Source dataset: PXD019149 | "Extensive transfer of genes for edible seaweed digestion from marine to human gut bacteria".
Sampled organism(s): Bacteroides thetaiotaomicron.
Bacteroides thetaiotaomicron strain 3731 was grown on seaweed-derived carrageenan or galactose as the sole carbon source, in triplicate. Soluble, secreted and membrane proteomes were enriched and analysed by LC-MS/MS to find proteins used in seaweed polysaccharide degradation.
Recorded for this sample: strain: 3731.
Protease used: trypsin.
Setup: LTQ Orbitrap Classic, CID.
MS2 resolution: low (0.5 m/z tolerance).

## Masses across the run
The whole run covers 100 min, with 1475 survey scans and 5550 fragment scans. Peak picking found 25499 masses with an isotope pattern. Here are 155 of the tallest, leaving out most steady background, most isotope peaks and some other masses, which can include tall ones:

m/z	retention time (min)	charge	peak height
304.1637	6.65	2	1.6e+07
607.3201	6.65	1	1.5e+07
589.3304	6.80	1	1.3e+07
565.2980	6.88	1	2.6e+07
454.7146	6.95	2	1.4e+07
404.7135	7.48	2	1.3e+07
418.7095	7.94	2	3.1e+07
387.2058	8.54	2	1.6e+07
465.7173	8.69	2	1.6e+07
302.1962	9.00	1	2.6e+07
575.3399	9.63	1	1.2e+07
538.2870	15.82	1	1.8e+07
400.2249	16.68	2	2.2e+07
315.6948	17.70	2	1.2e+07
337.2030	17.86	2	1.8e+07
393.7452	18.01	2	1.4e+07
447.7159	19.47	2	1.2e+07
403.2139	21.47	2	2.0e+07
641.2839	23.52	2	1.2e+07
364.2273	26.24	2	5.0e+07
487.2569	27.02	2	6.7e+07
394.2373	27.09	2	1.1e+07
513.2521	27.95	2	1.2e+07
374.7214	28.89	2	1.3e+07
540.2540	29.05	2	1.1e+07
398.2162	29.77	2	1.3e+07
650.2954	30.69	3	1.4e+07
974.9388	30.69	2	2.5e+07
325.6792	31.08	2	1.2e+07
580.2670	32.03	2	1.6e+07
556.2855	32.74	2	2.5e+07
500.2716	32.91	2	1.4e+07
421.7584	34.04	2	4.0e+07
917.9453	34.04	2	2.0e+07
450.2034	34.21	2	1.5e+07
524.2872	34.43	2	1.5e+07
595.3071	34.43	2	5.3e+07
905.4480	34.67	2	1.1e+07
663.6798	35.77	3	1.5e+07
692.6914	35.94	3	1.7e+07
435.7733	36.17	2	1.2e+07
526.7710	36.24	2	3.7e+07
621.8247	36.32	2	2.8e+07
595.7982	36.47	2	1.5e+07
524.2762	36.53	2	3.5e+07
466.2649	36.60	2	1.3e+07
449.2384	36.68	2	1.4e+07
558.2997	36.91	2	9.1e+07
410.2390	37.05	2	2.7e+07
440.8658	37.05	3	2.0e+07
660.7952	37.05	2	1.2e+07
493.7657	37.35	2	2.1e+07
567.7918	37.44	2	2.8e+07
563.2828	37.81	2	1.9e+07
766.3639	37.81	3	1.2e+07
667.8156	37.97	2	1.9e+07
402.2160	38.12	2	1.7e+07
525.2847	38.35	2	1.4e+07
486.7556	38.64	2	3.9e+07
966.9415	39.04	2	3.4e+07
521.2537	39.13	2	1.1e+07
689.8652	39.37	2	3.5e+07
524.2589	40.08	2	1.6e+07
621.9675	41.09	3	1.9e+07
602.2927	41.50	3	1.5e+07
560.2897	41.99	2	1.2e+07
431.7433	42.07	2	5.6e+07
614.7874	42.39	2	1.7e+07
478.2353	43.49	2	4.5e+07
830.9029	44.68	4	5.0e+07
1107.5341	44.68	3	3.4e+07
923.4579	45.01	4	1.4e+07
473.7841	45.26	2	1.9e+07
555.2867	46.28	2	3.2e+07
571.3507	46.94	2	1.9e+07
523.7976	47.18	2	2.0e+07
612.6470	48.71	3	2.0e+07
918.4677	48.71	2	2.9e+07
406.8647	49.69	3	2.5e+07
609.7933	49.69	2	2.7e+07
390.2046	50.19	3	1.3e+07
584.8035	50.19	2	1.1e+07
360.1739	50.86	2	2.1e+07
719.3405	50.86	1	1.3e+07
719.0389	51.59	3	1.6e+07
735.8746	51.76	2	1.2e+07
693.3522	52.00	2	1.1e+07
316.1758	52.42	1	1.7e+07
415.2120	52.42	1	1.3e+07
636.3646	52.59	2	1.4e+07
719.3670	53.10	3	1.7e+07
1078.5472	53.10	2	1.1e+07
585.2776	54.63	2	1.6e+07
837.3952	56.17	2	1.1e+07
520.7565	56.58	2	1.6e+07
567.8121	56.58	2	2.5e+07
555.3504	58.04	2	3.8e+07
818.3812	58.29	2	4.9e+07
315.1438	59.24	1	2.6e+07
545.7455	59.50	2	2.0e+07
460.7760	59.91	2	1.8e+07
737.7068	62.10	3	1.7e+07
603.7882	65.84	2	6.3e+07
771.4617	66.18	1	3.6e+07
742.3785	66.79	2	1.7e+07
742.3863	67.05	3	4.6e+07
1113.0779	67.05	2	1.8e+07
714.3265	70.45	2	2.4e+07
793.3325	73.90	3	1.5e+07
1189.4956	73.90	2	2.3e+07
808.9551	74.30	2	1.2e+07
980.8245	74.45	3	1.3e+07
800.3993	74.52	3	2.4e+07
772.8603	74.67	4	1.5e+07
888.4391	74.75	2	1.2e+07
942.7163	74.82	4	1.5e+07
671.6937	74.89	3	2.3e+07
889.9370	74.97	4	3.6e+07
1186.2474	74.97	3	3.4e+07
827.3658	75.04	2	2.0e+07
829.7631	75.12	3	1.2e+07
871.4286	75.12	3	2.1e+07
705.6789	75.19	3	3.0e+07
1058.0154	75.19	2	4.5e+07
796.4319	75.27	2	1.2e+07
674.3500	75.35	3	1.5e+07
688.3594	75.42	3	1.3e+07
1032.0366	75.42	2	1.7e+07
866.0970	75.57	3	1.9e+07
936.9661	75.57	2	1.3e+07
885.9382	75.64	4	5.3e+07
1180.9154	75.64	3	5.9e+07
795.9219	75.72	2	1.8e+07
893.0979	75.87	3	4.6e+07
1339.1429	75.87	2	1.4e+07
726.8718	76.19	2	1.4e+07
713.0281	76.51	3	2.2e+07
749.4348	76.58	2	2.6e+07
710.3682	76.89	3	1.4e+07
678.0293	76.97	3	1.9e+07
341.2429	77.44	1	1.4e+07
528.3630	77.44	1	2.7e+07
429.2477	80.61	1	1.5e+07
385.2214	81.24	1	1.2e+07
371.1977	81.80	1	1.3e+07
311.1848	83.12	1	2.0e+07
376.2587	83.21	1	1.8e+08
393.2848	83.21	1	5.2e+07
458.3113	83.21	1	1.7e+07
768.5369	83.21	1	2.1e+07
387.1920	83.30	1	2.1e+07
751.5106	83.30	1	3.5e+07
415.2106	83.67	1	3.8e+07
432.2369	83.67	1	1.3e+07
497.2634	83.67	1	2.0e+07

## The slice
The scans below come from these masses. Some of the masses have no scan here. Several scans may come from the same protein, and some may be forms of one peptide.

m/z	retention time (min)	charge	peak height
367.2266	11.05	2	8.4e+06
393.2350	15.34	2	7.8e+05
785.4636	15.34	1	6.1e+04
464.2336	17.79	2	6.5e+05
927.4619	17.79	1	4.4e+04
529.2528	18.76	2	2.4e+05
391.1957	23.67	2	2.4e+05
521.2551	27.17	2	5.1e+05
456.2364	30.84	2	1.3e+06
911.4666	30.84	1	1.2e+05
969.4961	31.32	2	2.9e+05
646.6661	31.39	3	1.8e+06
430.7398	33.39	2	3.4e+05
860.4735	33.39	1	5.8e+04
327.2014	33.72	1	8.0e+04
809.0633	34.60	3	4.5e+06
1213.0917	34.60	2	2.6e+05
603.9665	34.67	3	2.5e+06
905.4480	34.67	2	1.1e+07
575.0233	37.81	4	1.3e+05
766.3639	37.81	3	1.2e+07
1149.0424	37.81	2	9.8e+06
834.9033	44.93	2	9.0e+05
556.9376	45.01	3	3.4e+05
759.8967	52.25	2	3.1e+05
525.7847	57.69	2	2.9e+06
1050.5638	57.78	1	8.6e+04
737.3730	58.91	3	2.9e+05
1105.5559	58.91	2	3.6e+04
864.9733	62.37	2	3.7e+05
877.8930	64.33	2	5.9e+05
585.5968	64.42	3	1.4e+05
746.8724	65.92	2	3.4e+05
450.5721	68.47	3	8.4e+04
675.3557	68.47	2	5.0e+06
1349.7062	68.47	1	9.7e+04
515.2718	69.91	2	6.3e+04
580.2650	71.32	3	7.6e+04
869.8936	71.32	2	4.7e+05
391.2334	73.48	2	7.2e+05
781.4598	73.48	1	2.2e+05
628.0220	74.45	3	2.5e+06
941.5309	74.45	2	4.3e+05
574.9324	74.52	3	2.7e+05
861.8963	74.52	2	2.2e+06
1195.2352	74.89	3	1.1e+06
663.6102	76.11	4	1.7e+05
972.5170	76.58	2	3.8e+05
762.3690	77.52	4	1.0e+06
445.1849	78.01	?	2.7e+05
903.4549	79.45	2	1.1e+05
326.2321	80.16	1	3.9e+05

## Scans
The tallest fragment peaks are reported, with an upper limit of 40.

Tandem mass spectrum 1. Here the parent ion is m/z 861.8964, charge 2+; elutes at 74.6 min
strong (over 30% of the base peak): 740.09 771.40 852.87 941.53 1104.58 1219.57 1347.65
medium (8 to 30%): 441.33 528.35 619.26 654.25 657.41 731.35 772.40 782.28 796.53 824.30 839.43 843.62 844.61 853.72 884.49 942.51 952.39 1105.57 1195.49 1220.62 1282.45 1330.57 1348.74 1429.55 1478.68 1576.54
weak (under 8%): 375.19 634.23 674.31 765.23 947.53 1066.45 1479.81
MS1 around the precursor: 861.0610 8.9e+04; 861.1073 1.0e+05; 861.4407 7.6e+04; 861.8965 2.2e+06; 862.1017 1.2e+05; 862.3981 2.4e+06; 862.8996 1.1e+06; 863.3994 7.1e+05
Peptide: MLMQDYGLNESFFK - 0.99
Source protein: Uncharacterized protein (PO127_10555, A0AAP3SGC3)
What each peak is: 441.33 y3; 528.35 y4; 619.26 b5; 657.41 y5; 674.31 y11²⁺; 740.09 y12²⁺; 765.23 b6-NH3; 771.40 y6; 772.40 y6 iso1; 782.28 b6; 796.53 y13²⁺; 839.43 b7; 852.87 p-H2O²⁺; 884.49 y7; 941.53 y8; 942.51 y8 iso1; 952.39 b8; 1066.45 b9; 1104.58 y9; 1105.57 y9 iso1; 1195.49 b10; 1219.57 y10; 1220.62 y10 iso1; 1282.45 b11; 1330.57 y11-NH3; 1347.65 y11; 1348.74 y11 iso1; 1429.55 b12; 1478.68 y12; 1479.81 y12 iso1

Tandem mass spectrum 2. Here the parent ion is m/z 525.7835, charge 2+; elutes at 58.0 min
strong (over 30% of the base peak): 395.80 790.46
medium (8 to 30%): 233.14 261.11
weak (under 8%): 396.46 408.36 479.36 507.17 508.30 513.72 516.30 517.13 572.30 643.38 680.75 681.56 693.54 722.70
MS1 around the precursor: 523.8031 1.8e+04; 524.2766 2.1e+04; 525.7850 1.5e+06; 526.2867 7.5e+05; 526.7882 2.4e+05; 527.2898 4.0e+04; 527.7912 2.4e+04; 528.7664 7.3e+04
Peptide: FLPDVANFK - 0.99
Source protein: Uncharacterized protein (PO127_10555, A0AAP3SGC3)
What each peak is: 233.14 a2; 261.11 b2; 395.80 y7²⁺; 643.38 b6; 790.46 y7

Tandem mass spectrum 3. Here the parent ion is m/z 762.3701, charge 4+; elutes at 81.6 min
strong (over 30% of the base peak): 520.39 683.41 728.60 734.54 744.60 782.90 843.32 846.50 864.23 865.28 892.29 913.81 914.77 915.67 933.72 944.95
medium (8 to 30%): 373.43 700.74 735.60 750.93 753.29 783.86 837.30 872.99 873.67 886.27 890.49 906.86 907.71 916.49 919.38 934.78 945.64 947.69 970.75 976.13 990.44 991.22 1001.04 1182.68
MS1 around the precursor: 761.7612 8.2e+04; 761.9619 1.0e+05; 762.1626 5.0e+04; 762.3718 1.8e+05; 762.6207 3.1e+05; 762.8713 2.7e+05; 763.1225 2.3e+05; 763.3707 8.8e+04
Peptide: FDGEHGGKPDYDGILGATLGVTYYFPTR - 0.90
Source protein: Membrane protein (BatF92_03460, A0A0P0EVI9)
What each peak is: 373.43 y3; 520.39 y4; 683.41 y5; 734.54 b22³⁺; 843.32 b24³⁺; 846.50 y6; 892.29 b25³⁺; 947.69 y7; 1001.04 b20²⁺; 1182.68 b23²⁺

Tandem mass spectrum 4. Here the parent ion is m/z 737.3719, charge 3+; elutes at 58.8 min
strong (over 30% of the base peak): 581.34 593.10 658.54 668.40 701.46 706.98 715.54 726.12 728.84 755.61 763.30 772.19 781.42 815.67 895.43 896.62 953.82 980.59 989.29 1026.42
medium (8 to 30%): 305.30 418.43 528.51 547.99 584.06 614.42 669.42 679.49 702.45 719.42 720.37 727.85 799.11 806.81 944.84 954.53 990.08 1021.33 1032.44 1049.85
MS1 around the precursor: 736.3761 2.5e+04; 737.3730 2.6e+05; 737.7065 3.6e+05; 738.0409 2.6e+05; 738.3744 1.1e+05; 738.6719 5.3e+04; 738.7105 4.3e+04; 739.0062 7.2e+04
Peptide: IGSDKLSPQEEMNLSYLASK - 0.99
Source protein: Membrane protein (BatF92_03460, A0A0P0EVI9)
What each peak is: 305.30 y3; 418.43 y4; 528.51 b10²⁺; 581.34 y5; 584.06 b11-H2O²⁺; 593.10 b11²⁺; 614.42 b6; 658.54 b12²⁺; 668.40 y6; 669.42 y6 iso1; 701.46 b7; 702.45 b7 iso1; 706.98 y12²⁺; 715.54 b13²⁺; 755.61 y13²⁺; 772.19 b14²⁺; 781.42 y7; 799.11 y14²⁺; 815.67 b15²⁺; 895.43 y8; 953.82 b17²⁺; 989.29 b18²⁺; 1026.42 y9; 1032.44 b19²⁺

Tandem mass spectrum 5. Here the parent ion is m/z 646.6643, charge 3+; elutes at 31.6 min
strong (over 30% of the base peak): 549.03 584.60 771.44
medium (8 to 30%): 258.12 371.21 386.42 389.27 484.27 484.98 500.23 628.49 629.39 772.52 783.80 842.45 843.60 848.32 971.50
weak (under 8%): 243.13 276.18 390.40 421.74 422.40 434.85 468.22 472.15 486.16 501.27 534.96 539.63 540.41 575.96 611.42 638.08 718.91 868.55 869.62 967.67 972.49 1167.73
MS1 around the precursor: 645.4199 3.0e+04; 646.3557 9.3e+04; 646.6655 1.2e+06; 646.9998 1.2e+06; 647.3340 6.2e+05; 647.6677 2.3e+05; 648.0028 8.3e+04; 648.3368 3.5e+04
Peptide: KSAEAAAPAAVEAPATEEPK - 0.90
Source protein: Large ribosomal subunit protein bL17 (rplQ, Q8A4A3)
What each peak is: 386.42 y7²⁺; 421.74 y8²⁺; 434.85 b10²⁺; 484.27 b11²⁺ or y4-H2O; 549.03 b12²⁺; 584.60 b13²⁺; 611.42 b7-H2O; 629.39 b7; 718.91 b16²⁺; 771.44 y7; 772.52 y7 iso1; 783.80 b17²⁺; 842.45 y8; 843.60 y8 iso1; 848.32 b18²⁺; 868.55 b10; 869.62 b10 iso1; 967.67 b11; 971.50 y9; 972.49 y9 iso1; 1167.73 b13

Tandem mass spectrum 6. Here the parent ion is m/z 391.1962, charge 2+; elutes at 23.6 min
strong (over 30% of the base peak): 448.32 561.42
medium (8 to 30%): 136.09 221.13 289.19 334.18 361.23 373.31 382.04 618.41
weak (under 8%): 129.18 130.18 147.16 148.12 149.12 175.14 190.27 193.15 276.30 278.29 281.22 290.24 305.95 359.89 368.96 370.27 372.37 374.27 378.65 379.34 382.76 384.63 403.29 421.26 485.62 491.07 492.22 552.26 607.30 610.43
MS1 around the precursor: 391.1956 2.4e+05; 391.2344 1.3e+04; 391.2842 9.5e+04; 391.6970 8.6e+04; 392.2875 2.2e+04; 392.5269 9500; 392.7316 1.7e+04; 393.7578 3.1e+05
Peptide: YGISADR - 0.99
Source protein: Membrane protein (BatF92_03460, A0A0P0EVI9)
What each peak is: 175.14 y1; 193.15 a2; 221.13 b2; 281.22 y5²⁺; 290.24 y2; 334.18 b3; 361.23 y3; 382.04 p-H2O²⁺; 403.29 b4-H2O; 421.26 b4; 448.32 y4; 492.22 b5; 561.42 y5; 607.30 b6; 618.41 y6

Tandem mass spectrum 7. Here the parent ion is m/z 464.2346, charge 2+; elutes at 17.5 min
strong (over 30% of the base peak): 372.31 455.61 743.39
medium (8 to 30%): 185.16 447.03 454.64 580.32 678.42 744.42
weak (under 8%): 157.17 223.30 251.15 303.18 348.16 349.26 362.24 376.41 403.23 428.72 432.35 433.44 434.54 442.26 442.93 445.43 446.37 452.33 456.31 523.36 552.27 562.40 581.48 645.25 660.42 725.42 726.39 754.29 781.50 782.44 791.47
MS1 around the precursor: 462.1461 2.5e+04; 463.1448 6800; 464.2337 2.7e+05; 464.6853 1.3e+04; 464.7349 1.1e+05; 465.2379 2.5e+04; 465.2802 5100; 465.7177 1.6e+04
Peptide: ALYGM[+15.9949]TQK - 0.99
Source protein: Uncharacterized protein (PO127_10555, A0AAP3SGC3)
What each peak is: 157.17 a2; 185.16 b2; 348.16 b3; 372.31 y6²⁺; 428.72 y7²⁺; 455.61 p-H2O²⁺; 552.27 b5; 580.32 y5; 581.48 y5 iso1; 726.39 y6-NH3; 743.39 y6; 744.42 y6 iso1; 781.50 b7

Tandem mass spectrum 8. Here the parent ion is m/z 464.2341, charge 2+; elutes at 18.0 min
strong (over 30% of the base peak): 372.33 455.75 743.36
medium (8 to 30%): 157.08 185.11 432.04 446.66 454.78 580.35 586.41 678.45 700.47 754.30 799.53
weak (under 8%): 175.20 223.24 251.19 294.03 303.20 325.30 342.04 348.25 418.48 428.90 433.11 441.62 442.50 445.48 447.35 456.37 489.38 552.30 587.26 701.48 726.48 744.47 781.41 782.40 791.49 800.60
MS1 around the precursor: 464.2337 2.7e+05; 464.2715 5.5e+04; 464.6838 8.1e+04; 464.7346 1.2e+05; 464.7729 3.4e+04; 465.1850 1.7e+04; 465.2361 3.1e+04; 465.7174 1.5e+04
Same precursor as scan 7. Shared peaks include scan 7's b2, b3, b5, b7, y5, y6, y6²⁺ and y7²⁺.
Peptide: ALYGM[+15.9949]TQK - 0.99
Source protein: Uncharacterized protein (PO127_10555, A0AAP3SGC3)
What each peak is: 157.08 a2; 185.11 b2; 348.25 b3; 372.33 y6²⁺; 428.90 y7²⁺; 552.30 b5; 580.35 y5; 743.36 y6; 744.47 y6 iso1; 781.41 b7; 782.40 b7 iso1

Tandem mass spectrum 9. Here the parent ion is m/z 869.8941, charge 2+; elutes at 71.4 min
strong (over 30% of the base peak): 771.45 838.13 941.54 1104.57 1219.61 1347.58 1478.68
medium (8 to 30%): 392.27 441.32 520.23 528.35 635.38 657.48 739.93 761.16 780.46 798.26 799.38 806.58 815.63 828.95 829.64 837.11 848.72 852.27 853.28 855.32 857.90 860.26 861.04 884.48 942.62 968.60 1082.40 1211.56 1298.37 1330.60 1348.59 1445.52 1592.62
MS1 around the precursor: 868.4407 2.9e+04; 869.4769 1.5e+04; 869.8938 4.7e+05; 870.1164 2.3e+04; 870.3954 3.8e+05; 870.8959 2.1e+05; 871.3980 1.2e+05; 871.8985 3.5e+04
Against scan 1, this peptide measures about 16.00 Da heavier. The peaks in common include that scan's y6, y7, y8, y9, y10, y11, y12 and y12²⁺. Shifted by that mass: that scan's b5 to 635.38, b6 to 798.26, b7 to 855.32, b8 to 968.60, b9 to 1082.40.
Peptide: M[+15.9949]LMQDYGLNESFFK - 0.98
Source protein: Uncharacterized protein (PO127_10555, A0AAP3SGC3)
What each peak is: 392.27 b3; 441.32 y3; 520.23 b4; 528.35 y4; 635.38 b5; 657.48 y5; 739.93 y12²⁺; 771.45 y6; 780.46 b6-H2O; 798.26 b6; 799.38 b6 iso1; 855.32 b7; 884.48 y7; 941.54 y8; 942.62 y8 iso1; 968.60 b8; 1082.40 b9; 1104.57 y9; 1211.56 b10; 1219.61 y10; 1330.60 y11-NH3; 1347.58 y11; 1348.59 y11 iso1; 1445.52 b12; 1478.68 y12; 1592.62 b13

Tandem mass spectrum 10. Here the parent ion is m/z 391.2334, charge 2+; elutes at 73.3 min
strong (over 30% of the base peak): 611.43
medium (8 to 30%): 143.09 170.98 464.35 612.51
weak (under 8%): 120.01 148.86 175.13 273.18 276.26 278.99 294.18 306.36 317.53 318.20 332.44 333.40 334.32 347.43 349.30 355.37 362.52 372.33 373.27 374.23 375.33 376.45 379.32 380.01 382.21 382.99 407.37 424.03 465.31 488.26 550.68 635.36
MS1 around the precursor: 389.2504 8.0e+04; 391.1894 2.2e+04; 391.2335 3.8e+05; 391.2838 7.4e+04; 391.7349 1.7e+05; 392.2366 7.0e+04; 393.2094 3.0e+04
Peptide: GLFGLFK - 0.90
Source protein: Uncharacterized protein (PO127_10555, A0AAP3SGC3)
What each peak is: 143.09 a2; 170.98 b2; 294.18 y2; 306.36 y5²⁺; 318.20 b3; 382.21 p-H2O²⁺; 464.35 y4; 465.31 y4 iso1; 488.26 b5; 611.43 y5; 612.51 y5 iso1; 635.36 b6

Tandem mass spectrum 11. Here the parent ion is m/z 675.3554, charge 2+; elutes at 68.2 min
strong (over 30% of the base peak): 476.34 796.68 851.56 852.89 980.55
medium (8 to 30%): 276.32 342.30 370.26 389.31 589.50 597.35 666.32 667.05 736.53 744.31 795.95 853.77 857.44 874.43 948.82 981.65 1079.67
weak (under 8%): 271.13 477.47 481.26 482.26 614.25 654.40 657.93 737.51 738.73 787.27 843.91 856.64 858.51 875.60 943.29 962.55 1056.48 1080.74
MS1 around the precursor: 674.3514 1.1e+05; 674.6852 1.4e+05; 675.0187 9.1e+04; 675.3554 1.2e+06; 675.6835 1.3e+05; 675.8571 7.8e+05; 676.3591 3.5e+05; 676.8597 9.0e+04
Peptide: VGNVEDFISLTR - 0.99
Source protein: Uncharacterized protein (PO127_10555, A0AAP3SGC3)
What each peak is: 271.13 b3; 276.32 y2; 342.30 a4; 370.26 b4; 389.31 y3; 476.34 y4; 477.47 y4 iso1; 481.26 b5-H2O; 589.50 y5; 597.35 b6-NH3 or y10²⁺; 614.25 b6; 666.32 p-H2O²⁺; 736.53 y6; 737.51 y6 iso1; 744.31 b7-NH3; 851.56 y7; 857.44 b8-NH3; 858.51 b8-NH3 iso1; 874.43 b8; 875.60 b8 iso1; 962.55 y8-H2O; 980.55 y8; 981.65 y8 iso1; 1056.48 b10-H2O; 1079.67 y9; 1080.74 y9 iso1

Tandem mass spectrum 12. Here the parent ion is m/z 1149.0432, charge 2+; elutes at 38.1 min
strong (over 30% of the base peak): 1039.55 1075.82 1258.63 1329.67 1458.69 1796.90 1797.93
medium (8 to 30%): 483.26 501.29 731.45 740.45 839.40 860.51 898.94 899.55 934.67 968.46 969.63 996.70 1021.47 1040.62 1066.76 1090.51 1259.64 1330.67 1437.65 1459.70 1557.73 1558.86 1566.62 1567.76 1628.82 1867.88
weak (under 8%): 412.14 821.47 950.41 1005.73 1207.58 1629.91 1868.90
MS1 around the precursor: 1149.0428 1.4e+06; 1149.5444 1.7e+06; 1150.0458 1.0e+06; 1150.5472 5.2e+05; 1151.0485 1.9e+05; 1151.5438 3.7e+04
Peptide: SAEAAAPAAVEAPATEEPKAESAE - 0.99
Source protein: Large ribosomal subunit protein bL17 (rplQ, Q8A4A3)
What each peak is: 412.14 b5-H2O; 483.26 b6-H2O; 501.29 b6; 731.45 y7; 740.45 b9; 821.47 b10-H2O; 839.40 b10; 860.51 y8; 898.94 y18²⁺; 934.67 y19²⁺; 950.41 b11-H2O; 968.46 b11; 969.63 b11 iso1; 996.70 b21²⁺ or y21-H2O²⁺; 1005.73 y21²⁺; 1021.47 b12-H2O; 1039.55 b12; 1040.62 b12 iso1; 1075.82 b23²⁺; 1090.51 y10; 1207.58 b14; 1258.63 y12; 1259.64 y12 iso1; 1329.67 y13; 1330.67 y13 iso1; 1437.65 b16; 1458.69 y14; 1459.70 y14 iso1; 1557.73 y15; 1558.86 y15 iso1; 1628.82 y16; 1629.91 y16 iso1; 1796.90 y18; 1797.93 y18 iso1; 1867.88 y19; 1868.90 y19 iso1

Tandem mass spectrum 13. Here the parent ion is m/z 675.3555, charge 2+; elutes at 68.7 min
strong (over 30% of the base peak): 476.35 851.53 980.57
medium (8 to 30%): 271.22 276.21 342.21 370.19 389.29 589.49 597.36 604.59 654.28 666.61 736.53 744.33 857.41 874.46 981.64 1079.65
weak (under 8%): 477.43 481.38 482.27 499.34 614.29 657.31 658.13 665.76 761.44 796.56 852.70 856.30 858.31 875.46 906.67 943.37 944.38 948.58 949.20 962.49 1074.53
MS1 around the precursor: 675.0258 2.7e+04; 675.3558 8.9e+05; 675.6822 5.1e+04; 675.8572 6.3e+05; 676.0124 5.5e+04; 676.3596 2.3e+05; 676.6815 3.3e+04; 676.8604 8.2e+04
Same precursor as scan 11. Recurring here: that scan's y2, y3, y4, y5, y6, y7, y8 and y9.
Peptide: VGNVEDFISLTR - 0.99
Source protein: Uncharacterized protein (PO127_10555, A0AAP3SGC3)
What each peak is: 271.22 b3; 276.21 y2; 342.21 a4; 370.19 b4; 389.29 y3; 476.35 y4; 477.43 y4 iso1; 481.38 b5-H2O; 482.27 b5-NH3; 499.34 b5; 589.49 y5; 597.36 b6-NH3 or y10²⁺; 614.29 b6; 666.61 p-H2O²⁺; 736.53 y6; 744.33 b7-NH3; 761.44 b7; 851.53 y7; 852.70 y7 iso1; 857.41 b8-NH3; 858.31 b8-NH3 iso1; 874.46 b8; 875.46 b8 iso1; 943.37 b9-H2O; 962.49 y8-H2O; 980.57 y8; 981.64 y8 iso1; 1074.53 b10; 1079.65 y9

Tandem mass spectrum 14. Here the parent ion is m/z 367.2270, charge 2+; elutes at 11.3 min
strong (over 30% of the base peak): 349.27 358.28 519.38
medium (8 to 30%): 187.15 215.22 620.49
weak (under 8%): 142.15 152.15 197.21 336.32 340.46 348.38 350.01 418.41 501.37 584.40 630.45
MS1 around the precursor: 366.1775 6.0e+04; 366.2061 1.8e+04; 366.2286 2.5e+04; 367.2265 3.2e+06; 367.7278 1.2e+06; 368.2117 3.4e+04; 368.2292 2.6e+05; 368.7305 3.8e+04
Peptide: ITTTVAK - 0.80
Source protein: Large ribosomal subunit protein bL17 (rplQ, Q8A4A3), if the peptide is right
What each peak is: 187.15 a2; 197.21 b2-H2O; 215.22 b2; 358.28 p-H2O²⁺; 501.37 y5-H2O; 519.38 y5; 620.49 y6

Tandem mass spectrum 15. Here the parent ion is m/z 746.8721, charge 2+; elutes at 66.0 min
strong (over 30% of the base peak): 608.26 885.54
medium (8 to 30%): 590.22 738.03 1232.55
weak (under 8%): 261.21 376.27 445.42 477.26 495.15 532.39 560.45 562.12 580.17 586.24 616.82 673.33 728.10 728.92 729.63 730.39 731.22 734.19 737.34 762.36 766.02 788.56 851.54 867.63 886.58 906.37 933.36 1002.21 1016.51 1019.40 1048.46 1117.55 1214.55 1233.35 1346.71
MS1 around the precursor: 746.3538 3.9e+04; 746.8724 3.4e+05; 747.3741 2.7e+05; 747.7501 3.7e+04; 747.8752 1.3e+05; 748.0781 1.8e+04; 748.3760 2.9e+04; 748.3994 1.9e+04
Peptide: FLDTMPDIDGQLK - 0.99
Source protein: Carbohydrate kinase (KHY35_06855, A0A943DTJ5)
What each peak is: 376.27 b3; 445.42 y4; 477.26 b4; 560.45 y5; 580.17 a5; 590.22 b5-H2O; 608.26 b5; 738.03 p-H2O²⁺; 885.54 y8; 886.58 y8 iso1; 933.36 b8; 1016.51 y9; 1048.46 b9; 1117.55 y10; 1214.55 y11-H2O; 1232.55 y11; 1233.35 y11 iso1; 1346.71 b12

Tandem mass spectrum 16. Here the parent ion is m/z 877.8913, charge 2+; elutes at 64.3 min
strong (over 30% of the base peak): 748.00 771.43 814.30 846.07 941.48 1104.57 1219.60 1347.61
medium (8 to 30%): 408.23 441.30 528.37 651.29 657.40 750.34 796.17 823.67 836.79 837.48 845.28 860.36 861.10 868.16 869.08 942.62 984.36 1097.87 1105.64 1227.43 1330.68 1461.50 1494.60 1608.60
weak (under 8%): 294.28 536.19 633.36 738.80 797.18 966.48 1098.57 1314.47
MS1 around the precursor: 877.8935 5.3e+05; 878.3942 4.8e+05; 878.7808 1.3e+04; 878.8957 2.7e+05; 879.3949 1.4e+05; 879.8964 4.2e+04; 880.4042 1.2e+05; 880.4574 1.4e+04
Compared with scan 9, this peptide measures about 15.99 Da heavier. Recurring here: that scan's y3, y4, y5, y6, y8, y9, y10 and y11. Shifted by that mass: that scan's b3 to 408.23, b4 to 536.19, b5 to 651.29, b6 to 814.30, b8 to 984.36.
Peptide: M[+15.9949]LM[+15.9949]QDYGLNESFFK - 0.99
Source protein: Uncharacterized protein (PO127_10555, A0AAP3SGC3)
What each peak is: 294.28 y2; 408.23 b3; 441.30 y3; 528.37 y4; 536.19 b4; 633.36 b5-H2O; 651.29 b5; 657.40 y5; 738.80 y12-H2O²⁺; 748.00 y12²⁺; 771.43 y6; 796.17 b6-H2O; 814.30 b6; 869.08 p-H2O²⁺; 941.48 y8; 942.62 y8 iso1; 966.48 b8-H2O; 984.36 b8; 1098.57 b9; 1104.57 y9; 1105.64 y9 iso1; 1219.60 y10; 1227.43 b10; 1314.47 b11; 1330.68 y11-NH3; 1347.61 y11; 1461.50 b12; 1494.60 y12; 1608.60 b13

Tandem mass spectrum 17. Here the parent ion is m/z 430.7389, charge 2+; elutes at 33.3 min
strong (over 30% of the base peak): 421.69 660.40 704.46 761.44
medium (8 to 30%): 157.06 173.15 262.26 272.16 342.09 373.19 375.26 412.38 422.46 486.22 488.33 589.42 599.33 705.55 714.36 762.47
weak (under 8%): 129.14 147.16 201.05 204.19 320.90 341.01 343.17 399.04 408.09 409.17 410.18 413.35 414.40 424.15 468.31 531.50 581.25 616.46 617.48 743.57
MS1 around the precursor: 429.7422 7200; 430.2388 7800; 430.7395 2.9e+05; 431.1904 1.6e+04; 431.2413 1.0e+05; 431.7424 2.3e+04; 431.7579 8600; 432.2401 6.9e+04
Peptide: VGDTLLDK - 0.99
Source protein: ATP-binding cassette domain-containing protein (GAN59_02435, A0A6I0SJV1)
What each peak is: 147.16 y1; 157.06 b2; 262.26 y2; 272.16 b3; 373.19 b4; 375.26 y3; 421.69 p-H2O²⁺; 468.31 b5-H2O; 486.22 b5; 488.33 y4; 589.42 y5; 599.33 b6; 704.46 y6; 705.55 y6 iso1; 714.36 b7; 743.57 y7-H2O; 761.44 y7; 762.47 y7 iso1

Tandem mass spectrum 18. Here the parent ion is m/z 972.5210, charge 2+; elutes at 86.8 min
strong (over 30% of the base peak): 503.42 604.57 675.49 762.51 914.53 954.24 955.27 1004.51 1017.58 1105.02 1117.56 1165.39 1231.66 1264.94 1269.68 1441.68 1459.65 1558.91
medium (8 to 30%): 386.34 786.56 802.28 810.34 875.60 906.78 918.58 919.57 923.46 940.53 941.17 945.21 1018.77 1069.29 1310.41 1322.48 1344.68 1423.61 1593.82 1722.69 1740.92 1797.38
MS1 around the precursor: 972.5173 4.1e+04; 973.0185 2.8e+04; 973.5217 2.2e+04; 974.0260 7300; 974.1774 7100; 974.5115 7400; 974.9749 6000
Peptide: LSNAVDLNLELSATGLEGK - 0.99
Source protein: Membrane protein (BatF92_03460, A0A0P0EVI9)
What each peak is: 386.34 b4; 503.42 y5; 604.57 y6; 675.49 y7; 762.51 y8; 810.34 b8-NH3; 875.60 y9; 923.46 b9-NH3; 940.53 b9; 1004.51 y10; 1117.56 y11; 1231.66 y12; 1269.68 b12; 1344.68 y13; 1423.61 b14-H2O; 1441.68 b14; 1459.65 y14; 1558.91 y15; 1593.82 b16-H2O; 1740.92 b17

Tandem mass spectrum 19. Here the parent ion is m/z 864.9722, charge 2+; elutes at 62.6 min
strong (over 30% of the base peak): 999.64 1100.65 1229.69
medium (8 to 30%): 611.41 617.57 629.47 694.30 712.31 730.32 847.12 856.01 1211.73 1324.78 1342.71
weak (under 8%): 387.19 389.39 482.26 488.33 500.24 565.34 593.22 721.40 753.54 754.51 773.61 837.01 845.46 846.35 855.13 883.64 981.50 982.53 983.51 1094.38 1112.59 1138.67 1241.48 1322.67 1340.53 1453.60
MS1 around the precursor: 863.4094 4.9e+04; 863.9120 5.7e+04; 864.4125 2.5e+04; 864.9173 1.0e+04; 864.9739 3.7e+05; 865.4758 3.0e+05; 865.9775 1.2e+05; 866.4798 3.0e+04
Peptide: STVVIETPEGVEVLTR - 0.99
Source protein: Phosphatidylserine decarboxylase proenzyme (psd, Q8A5K8)
What each peak is: 387.19 b4; 389.39 y3; 482.26 b5-H2O; 488.33 y4; 500.24 b5; 611.41 b6-H2O; 617.57 y5; 629.47 b6; 712.31 b7-H2O; 721.40 y13²⁺; 730.32 b7; 773.61 y7; 856.01 p-H2O²⁺; 981.50 y9-H2O; 982.53 y9-NH3; 983.51 y9-NH3 iso1; 999.64 y9; 1100.65 y10; 1112.59 b11; 1211.73 y11-H2O; 1229.69 y11; 1241.48 b12; 1322.67 b13-H2O; 1324.78 y12-H2O; 1340.53 b13; 1342.71 y12

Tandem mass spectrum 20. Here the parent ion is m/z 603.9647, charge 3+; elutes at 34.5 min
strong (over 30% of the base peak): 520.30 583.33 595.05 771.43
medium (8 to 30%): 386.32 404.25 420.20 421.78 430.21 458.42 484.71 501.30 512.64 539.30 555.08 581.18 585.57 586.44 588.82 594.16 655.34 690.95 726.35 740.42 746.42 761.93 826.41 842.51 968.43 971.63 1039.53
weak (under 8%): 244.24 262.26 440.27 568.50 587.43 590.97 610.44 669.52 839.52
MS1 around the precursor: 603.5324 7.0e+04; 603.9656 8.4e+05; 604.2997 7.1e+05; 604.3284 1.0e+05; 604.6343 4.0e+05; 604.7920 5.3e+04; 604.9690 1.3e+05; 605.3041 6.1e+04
Against scan 5, the neutral mass is about 128.10 Da lighter. The peaks in common include scan 5's y7, y7²⁺, y8, y8²⁺ and y9. Moved by the same mass, divided by the ion's charge: scan 5's b7 to 501.30 (b6 here), b10 to 740.42 (b9 here), b11 to 839.52 (b10 here), b12²⁺ to 484.71 (b11²⁺ here), b13 to 1039.53 (b12 here).
Peptide: SAEAAAPAAVEAPATEEPK - 0.99
Source protein: Large ribosomal subunit protein bL17 (rplQ, Q8A4A3)
What each peak is: 244.24 y2; 386.32 y7²⁺; 420.20 b10²⁺; 421.78 y8²⁺; 430.21 b5; 484.71 b11²⁺; 501.30 b6; 520.30 b12²⁺; 669.52 b8; 690.95 y14²⁺; 726.35 y15²⁺; 740.42 b9; 761.93 y16²⁺; 771.43 y7; 826.41 y17²⁺; 839.52 b10; 842.51 y8; 968.43 b11; 971.63 y9; 1039.53 b12

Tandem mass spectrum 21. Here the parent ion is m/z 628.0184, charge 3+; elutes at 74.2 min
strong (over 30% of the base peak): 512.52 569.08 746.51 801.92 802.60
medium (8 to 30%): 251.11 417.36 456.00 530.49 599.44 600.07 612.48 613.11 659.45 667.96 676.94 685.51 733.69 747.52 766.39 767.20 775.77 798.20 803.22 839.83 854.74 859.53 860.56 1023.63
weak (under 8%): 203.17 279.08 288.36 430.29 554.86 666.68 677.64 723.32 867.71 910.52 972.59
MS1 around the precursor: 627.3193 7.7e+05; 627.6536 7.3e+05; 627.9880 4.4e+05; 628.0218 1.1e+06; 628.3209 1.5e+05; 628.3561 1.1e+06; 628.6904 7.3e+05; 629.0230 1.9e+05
Peptide: GFQRPVPQIISELELR - 0.90
Source protein: Membrane protein (BatF92_03460, A0A0P0EVI9)
What each peak is: 288.36 y2; 417.36 y3; 430.29 y7²⁺; 456.00 b8²⁺; 512.52 b9²⁺; 530.49 y4; 569.08 b10²⁺; 599.44 y10²⁺; 612.48 b11²⁺; 659.45 y5; 667.96 b12-H2O²⁺; 676.94 b12²⁺; 685.51 b6; 733.69 b13²⁺; 746.51 y6; 747.52 y6 iso1; 775.77 y13²⁺; 798.20 b14²⁺; 839.83 y14²⁺; 854.74 b15²⁺; 859.53 y7; 860.56 y7 iso1; 910.52 b8; 972.59 y8; 1023.63 b9

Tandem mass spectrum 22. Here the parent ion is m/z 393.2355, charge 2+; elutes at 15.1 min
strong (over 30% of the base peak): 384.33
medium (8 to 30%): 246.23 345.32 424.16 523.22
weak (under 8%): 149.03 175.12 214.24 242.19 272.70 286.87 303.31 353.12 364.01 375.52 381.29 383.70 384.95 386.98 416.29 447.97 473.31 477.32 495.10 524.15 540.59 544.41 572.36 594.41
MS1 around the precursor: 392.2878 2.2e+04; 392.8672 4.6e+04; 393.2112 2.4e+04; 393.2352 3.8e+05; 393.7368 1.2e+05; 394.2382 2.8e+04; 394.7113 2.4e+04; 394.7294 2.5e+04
Peptide: QIAGAVAR - 0.99
Source protein: Phosphatidylserine decarboxylase proenzyme (psd, Q8A5K8)
What each peak is: 175.12 y1; 214.24 a2; 242.19 b2; 246.23 y2; 272.70 y6²⁺; 345.32 y3; 384.33 p-H2O²⁺; 416.29 y4; 424.16 b5-NH3; 473.31 y5; 523.22 b6-NH3; 524.15 b6-NH3 iso1; 544.41 y6

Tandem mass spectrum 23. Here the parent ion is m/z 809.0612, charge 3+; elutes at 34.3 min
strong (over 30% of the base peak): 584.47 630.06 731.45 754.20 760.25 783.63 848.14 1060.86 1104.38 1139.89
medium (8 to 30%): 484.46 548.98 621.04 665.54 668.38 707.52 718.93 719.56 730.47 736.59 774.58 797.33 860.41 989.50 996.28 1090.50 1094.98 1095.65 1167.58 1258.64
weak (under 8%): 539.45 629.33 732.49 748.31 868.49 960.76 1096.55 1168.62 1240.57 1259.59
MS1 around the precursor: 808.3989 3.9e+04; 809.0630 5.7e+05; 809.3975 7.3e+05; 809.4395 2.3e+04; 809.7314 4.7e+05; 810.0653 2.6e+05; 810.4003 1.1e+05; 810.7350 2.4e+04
Against scan 12, this peptide measures about 128.09 Da heavier. Shared peaks include that scan's y7, y8, y10 and y12. Moved by the same mass, divided by the ion's charge: scan 12's b6 to 629.33 (b7 here), b9 to 868.49 (b10 here), b12 to 1167.58 (b13 here), b23²⁺ to 1139.89 (b24²⁺ here).
Peptide: KSAEAAAPAAVEAPATEEPKAESAE - 0.99
Source protein: Large ribosomal subunit protein bL17 (rplQ, Q8A4A3)
What each peak is: 484.46 b11²⁺; 548.98 b12²⁺; 584.47 b13²⁺; 621.04 y12-H2O²⁺; 629.33 b7; 630.06 y12²⁺; 665.54 y13²⁺; 668.38 b15²⁺; 707.52 b22³⁺; 718.93 b16²⁺; 731.45 y7; 732.49 y7 iso1; 736.59 b23³⁺; 760.25 b24³⁺; 774.58 b17-H2O²⁺; 783.63 b17²⁺; 797.33 b9; 848.14 b18²⁺; 860.41 y8; 868.49 b10; 960.76 b20²⁺; 989.50 y9; 996.28 b21²⁺; 1060.86 b22²⁺; 1090.50 y10; 1094.98 b23-H2O²⁺; 1104.38 b23²⁺; 1139.89 b24²⁺; 1167.58 b13; 1168.62 b13 iso1; 1240.57 y12-H2O; 1258.64 y12; 1259.59 y12 iso1

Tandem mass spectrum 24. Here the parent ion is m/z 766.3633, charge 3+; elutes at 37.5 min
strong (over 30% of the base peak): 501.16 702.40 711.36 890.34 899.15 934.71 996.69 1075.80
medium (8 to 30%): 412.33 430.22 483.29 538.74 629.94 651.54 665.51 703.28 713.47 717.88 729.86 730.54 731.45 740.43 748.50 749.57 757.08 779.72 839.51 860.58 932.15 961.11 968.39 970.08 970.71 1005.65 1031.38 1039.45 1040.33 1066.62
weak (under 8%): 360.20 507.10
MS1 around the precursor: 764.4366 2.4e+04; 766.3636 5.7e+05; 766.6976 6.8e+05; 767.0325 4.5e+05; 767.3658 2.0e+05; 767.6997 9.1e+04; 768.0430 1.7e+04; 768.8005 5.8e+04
Same neutral mass as scan 12, in a different charge state. Shared peaks include that scan's b10, b11, b23²⁺, y7, y8, y18²⁺, y19²⁺ and y21²⁺.
Peptide: SAEAAAPAAVEAPATEEPKAESAE - 0.99
Source protein: Large ribosomal subunit protein bL17 (rplQ, Q8A4A3)
What each peak is: 412.33 b5-H2O; 430.22 b5; 483.29 b6-H2O; 501.16 b6; 629.94 y12²⁺; 665.51 y13²⁺; 713.47 y7-H2O; 729.86 y14²⁺; 731.45 y7; 740.43 b9; 779.72 y15²⁺; 839.51 b10; 860.58 y8; 899.15 y18²⁺; 932.15 b20²⁺; 934.71 y19²⁺; 961.11 y20-H2O²⁺; 968.39 b11; 970.08 y20²⁺; 996.69 b21²⁺; 1005.65 y21²⁺; 1066.62 b23-H2O²⁺; 1075.80 b23²⁺

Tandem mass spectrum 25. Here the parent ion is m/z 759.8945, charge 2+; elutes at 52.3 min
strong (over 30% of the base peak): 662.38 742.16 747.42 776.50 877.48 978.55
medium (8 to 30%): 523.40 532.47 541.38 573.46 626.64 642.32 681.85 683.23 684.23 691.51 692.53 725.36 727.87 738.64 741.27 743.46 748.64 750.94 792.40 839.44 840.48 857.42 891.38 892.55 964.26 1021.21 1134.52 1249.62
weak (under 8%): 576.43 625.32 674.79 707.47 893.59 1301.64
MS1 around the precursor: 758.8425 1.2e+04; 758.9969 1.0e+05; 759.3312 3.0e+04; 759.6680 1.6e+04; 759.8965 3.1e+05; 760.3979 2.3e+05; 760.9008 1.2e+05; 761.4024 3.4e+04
Peptide: no peptide assigned

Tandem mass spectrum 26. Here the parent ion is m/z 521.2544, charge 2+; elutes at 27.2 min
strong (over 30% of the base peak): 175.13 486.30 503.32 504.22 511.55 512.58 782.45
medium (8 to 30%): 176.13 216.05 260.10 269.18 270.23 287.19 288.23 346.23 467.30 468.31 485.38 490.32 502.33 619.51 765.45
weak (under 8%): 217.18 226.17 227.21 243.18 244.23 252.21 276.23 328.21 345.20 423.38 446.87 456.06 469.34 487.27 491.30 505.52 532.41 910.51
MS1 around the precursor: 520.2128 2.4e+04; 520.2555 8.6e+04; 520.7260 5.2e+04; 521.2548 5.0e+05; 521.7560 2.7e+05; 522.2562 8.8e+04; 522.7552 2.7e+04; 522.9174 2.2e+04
Peptide: MQYSGLQSK - 0.99
Source protein: Membrane protein (BatF92_03460, A0A0P0EVI9)
What each peak is: 243.18 b2-NH3; 260.10 b2; 345.20 y3-NH3; 423.38 b3; 446.87 y8-H2O²⁺; 456.06 y8²⁺; 512.58 p-H2O²⁺; 532.41 y5; 619.51 y6; 765.45 y7-NH3; 782.45 y7; 910.51 y8

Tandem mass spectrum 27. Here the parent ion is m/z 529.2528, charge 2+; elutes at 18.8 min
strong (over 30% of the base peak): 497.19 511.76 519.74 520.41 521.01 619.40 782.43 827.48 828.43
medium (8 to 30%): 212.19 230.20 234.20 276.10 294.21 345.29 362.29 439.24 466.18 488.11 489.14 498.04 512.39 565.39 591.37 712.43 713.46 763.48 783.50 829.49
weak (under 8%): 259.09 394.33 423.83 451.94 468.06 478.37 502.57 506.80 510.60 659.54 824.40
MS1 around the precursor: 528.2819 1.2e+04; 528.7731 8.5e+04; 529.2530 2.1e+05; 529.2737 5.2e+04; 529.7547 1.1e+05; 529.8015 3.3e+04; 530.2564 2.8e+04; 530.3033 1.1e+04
Compared with scan 26, the neutral mass is about 16.00 Da heavier. The peaks in common include scan 26's y6 and y7. Shifted by that mass: that scan's b2 to 276.10, b3 to 439.24.
Peptide: M[+15.9949]QYSGLQSK - 0.98
Source protein: Membrane protein (BatF92_03460, A0A0P0EVI9)
What each peak is: 234.20 y2; 259.09 b2-NH3; 276.10 b2; 345.29 y3-NH3; 362.29 y3; 439.24 b3; 520.41 p-H2O²⁺; 619.40 y6; 782.43 y7; 783.50 y7 iso1; 824.40 b7

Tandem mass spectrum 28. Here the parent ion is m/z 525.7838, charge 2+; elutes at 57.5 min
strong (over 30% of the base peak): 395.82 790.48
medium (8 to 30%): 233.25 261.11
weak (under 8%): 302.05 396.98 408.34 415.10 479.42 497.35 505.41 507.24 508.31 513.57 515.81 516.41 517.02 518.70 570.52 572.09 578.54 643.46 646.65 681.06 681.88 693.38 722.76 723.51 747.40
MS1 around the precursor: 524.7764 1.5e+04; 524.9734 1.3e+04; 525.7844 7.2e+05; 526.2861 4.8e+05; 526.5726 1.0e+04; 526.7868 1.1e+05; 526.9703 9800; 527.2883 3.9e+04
The same precursor as scan 2. The peaks in common include that scan's b2, b6, y7 and y7²⁺.
Peptide: FLPDVANFK - 0.99
Source protein: Uncharacterized protein (PO127_10555, A0AAP3SGC3)
What each peak is: 233.25 a2; 261.11 b2; 395.82 y7²⁺; 479.42 y4; 643.46 b6; 790.48 y7

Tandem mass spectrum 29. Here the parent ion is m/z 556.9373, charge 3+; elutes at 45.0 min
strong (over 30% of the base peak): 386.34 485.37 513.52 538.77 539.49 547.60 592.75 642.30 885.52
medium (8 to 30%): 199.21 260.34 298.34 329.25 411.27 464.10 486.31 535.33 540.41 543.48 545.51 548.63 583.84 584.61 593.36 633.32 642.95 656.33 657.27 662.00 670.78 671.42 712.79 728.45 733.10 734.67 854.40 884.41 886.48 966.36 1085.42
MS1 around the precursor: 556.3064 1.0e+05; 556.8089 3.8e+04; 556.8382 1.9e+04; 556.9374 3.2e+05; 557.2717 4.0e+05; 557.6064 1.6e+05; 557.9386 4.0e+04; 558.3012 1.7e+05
Peptide: GFTTNESANYVVGGPR - 0.90
Source protein: Membrane protein (BatF92_03460, A0A0P0EVI9)
What each peak is: 329.25 y3; 386.34 y4; 485.37 y5; 486.31 y5 iso1; 543.48 b10²⁺; 583.84 b11-H2O²⁺; 592.75 b11²⁺; 633.32 b6-NH3 or b12-H2O²⁺; 642.30 b12²⁺; 662.00 b13-H2O²⁺; 670.78 b13²⁺; 733.10 y14²⁺; 1085.42 b10

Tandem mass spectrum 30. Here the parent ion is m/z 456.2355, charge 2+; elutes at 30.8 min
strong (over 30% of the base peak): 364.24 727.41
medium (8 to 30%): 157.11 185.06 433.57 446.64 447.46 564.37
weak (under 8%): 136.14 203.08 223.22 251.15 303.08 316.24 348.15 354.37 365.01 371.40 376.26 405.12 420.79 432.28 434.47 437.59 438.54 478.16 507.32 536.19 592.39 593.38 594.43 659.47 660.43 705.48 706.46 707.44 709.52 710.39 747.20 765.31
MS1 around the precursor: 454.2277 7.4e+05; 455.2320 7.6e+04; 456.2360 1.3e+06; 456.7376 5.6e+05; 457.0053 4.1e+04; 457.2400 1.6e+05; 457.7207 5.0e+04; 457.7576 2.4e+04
Relative to scan 8, this peptide measures about 16.00 Da lighter. Shared peaks include scan 8's b2 and b3. Moved by the same mass, divided by the ion's charge: scan 8's b5 to 536.19, b7 to 765.31, y5 to 564.37, y6 to 727.41, y6²⁺ to 364.24.
Peptide: ALYGMTQK - 0.99
Source protein: Uncharacterized protein (PO127_10555, A0AAP3SGC3)
What each peak is: 157.11 a2; 185.06 b2; 348.15 b3; 364.24 y6²⁺; 376.26 y3; 447.46 p-H2O²⁺; 507.32 y4; 536.19 b5; 564.37 y5; 727.41 y6; 765.31 b7

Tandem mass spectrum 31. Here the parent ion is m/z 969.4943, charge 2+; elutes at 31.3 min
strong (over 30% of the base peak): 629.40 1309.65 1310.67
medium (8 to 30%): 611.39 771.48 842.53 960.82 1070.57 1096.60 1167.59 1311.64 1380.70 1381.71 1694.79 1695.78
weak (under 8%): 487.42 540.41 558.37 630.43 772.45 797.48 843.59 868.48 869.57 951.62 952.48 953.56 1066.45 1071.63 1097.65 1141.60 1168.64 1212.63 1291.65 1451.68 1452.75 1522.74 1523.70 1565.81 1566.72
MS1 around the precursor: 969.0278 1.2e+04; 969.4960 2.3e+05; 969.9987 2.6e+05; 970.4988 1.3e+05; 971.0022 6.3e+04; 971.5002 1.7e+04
Same neutral mass as scan 5, in a different charge state and at about the same time. Recurring here: that scan's b7, b10, b13, y7 and y8.
Peptide: KSAEAAAPAAVEAPATEEPK - 0.99
Source protein: Large ribosomal subunit protein bL17 (rplQ, Q8A4A3)
What each peak is: 487.42 b5; 558.37 b6; 611.39 b7-H2O; 629.40 b7; 630.43 b7 iso1; 771.48 y7; 772.45 y7 iso1; 797.48 b9; 842.53 y8; 843.59 y8 iso1; 868.48 b10; 869.57 b10 iso1; 953.56 y9-H2O; 960.82 p-H2O²⁺; 1070.57 y10; 1071.63 y10 iso1; 1096.60 b12; 1097.65 b12 iso1; 1141.60 y11; 1167.59 b13; 1168.64 b13 iso1; 1212.63 y12; 1291.65 y13-H2O; 1309.65 y13; 1310.67 y13 iso1; 1380.70 y14; 1381.71 y14 iso1; 1451.68 y15; 1452.75 y15 iso1; 1522.74 y16; 1523.70 y16 iso1; 1565.81 b17; 1694.79 b18; 1695.78 b18 iso1

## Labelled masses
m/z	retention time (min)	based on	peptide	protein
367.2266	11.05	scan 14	ITTTVAK (uncertain)	rplQ, if the peptide is right
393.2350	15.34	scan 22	QIAGAVAR	psd
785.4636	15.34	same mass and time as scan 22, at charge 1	QIAGAVAR	psd
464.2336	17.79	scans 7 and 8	ALYGM[+15.9949]TQK	Uncharacterized protein (A0AAP3SGC3)
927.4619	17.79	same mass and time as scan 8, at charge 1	ALYGM[+15.9949]TQK	Uncharacterized protein (A0AAP3SGC3)
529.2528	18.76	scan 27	M[+15.9949]QYSGLQSK	Membrane protein (A0A0P0EVI9)
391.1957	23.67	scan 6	YGISADR	Membrane protein (A0A0P0EVI9)
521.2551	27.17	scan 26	MQYSGLQSK	Membrane protein (A0A0P0EVI9)
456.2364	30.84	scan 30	ALYGMTQK	Uncharacterized protein (A0AAP3SGC3)
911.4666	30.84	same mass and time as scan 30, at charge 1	ALYGMTQK	Uncharacterized protein (A0AAP3SGC3)
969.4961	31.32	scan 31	KSAEAAAPAAVEAPATEEPK	rplQ
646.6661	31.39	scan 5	KSAEAAAPAAVEAPATEEPK	rplQ
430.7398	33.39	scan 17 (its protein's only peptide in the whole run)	VGDTLLDK	ATP-binding cassette domain-containing protein (A0A6I0SJV1) (rests on one peptide)
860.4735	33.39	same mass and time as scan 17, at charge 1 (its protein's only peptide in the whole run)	VGDTLLDK	ATP-binding cassette domain-containing protein (A0A6I0SJV1) (rests on one peptide)
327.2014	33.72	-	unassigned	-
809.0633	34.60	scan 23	KSAEAAAPAAVEAPATEEPKAESAE	rplQ
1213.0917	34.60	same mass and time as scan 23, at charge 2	KSAEAAAPAAVEAPATEEPKAESAE	rplQ
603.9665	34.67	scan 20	SAEAAAPAAVEAPATEEPK	rplQ
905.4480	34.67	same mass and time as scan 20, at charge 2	SAEAAAPAAVEAPATEEPK	rplQ
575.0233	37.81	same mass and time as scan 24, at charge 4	SAEAAAPAAVEAPATEEPKAESAE	rplQ
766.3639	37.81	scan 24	SAEAAAPAAVEAPATEEPKAESAE	rplQ
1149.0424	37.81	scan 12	SAEAAAPAAVEAPATEEPKAESAE	rplQ
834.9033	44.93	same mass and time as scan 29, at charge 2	GFTTNESANYVVGGPR	Membrane protein (A0A0P0EVI9)
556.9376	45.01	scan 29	GFTTNESANYVVGGPR	Membrane protein (A0A0P0EVI9)
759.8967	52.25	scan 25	unassigned	-
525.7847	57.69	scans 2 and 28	FLPDVANFK	Uncharacterized protein (A0AAP3SGC3)
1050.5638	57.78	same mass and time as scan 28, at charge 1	FLPDVANFK	Uncharacterized protein (A0AAP3SGC3)
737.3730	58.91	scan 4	IGSDKLSPQEEMNLSYLASK	Membrane protein (A0A0P0EVI9)
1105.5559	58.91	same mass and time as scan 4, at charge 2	IGSDKLSPQEEMNLSYLASK	Membrane protein (A0A0P0EVI9)
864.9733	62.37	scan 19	STVVIETPEGVEVLTR	psd
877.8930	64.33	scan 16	M[+15.9949]LM[+15.9949]QDYGLNESFFK	Uncharacterized protein (A0AAP3SGC3)
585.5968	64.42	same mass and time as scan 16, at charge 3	M[+15.9949]LM[+15.9949]QDYGLNESFFK	Uncharacterized protein (A0AAP3SGC3)
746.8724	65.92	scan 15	FLDTMPDIDGQLK	Carbohydrate kinase (A0A943DTJ5)
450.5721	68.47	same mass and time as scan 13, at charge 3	VGNVEDFISLTR	Uncharacterized protein (A0AAP3SGC3)
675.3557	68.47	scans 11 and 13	VGNVEDFISLTR	Uncharacterized protein (A0AAP3SGC3)
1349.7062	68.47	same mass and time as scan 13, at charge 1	VGNVEDFISLTR	Uncharacterized protein (A0AAP3SGC3)
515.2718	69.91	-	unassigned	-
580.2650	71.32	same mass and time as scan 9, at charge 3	M[+15.9949]LMQDYGLNESFFK	Uncharacterized protein (A0AAP3SGC3)
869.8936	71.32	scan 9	M[+15.9949]LMQDYGLNESFFK	Uncharacterized protein (A0AAP3SGC3)
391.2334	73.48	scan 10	GLFGLFK	Uncharacterized protein (A0AAP3SGC3)
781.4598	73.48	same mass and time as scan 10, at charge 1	GLFGLFK	Uncharacterized protein (A0AAP3SGC3)
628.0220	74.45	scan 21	GFQRPVPQIISELELR	Membrane protein (A0A0P0EVI9)
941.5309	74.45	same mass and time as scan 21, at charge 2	GFQRPVPQIISELELR	Membrane protein (A0A0P0EVI9)
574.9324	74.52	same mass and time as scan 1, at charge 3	MLMQDYGLNESFFK	Uncharacterized protein (A0AAP3SGC3)
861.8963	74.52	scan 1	MLMQDYGLNESFFK	Uncharacterized protein (A0AAP3SGC3)
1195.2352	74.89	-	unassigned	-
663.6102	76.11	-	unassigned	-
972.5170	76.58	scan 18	LSNAVDLNLELSATGLEGK	Membrane protein (A0A0P0EVI9)
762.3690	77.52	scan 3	FDGEHGGKPDYDGILGATLGVTYYFPTR	Membrane protein (A0A0P0EVI9)
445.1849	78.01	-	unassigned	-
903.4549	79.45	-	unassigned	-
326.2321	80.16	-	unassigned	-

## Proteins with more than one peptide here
- Scans 1, 2, 7, 8, 9, 10, 11, 13, 16, 28 and 30: 5 peptides of Uncharacterized protein (PO127_10555, A0AAP3SGC3). These scans cover residues 2-8, 16-27, 45-53, 76-89 and 140-147 of its 210 residues.
- Scans 3, 4, 6, 18, 21, 26, 27 and 29: 7 peptides of Membrane protein (BatF92_03460, A0A0P0EVI9). These scans cover residues 93-117, 186-248, 298-317 and 361-367 of its 394 residues.
- Scans 5, 12, 20, 23, 24 and 31: 4 peptides of Large ribosomal subunit protein bL17 (rplQ, Q8A4A3). These scans cover residues 139-163 of its 163 residues. Scan 14 may belong here too.
- Scans 19 and 22: 2 peptides of Phosphatidylserine decarboxylase proenzyme (psd, Q8A5K8). These scans cover residues 149-172 of its 228 residues.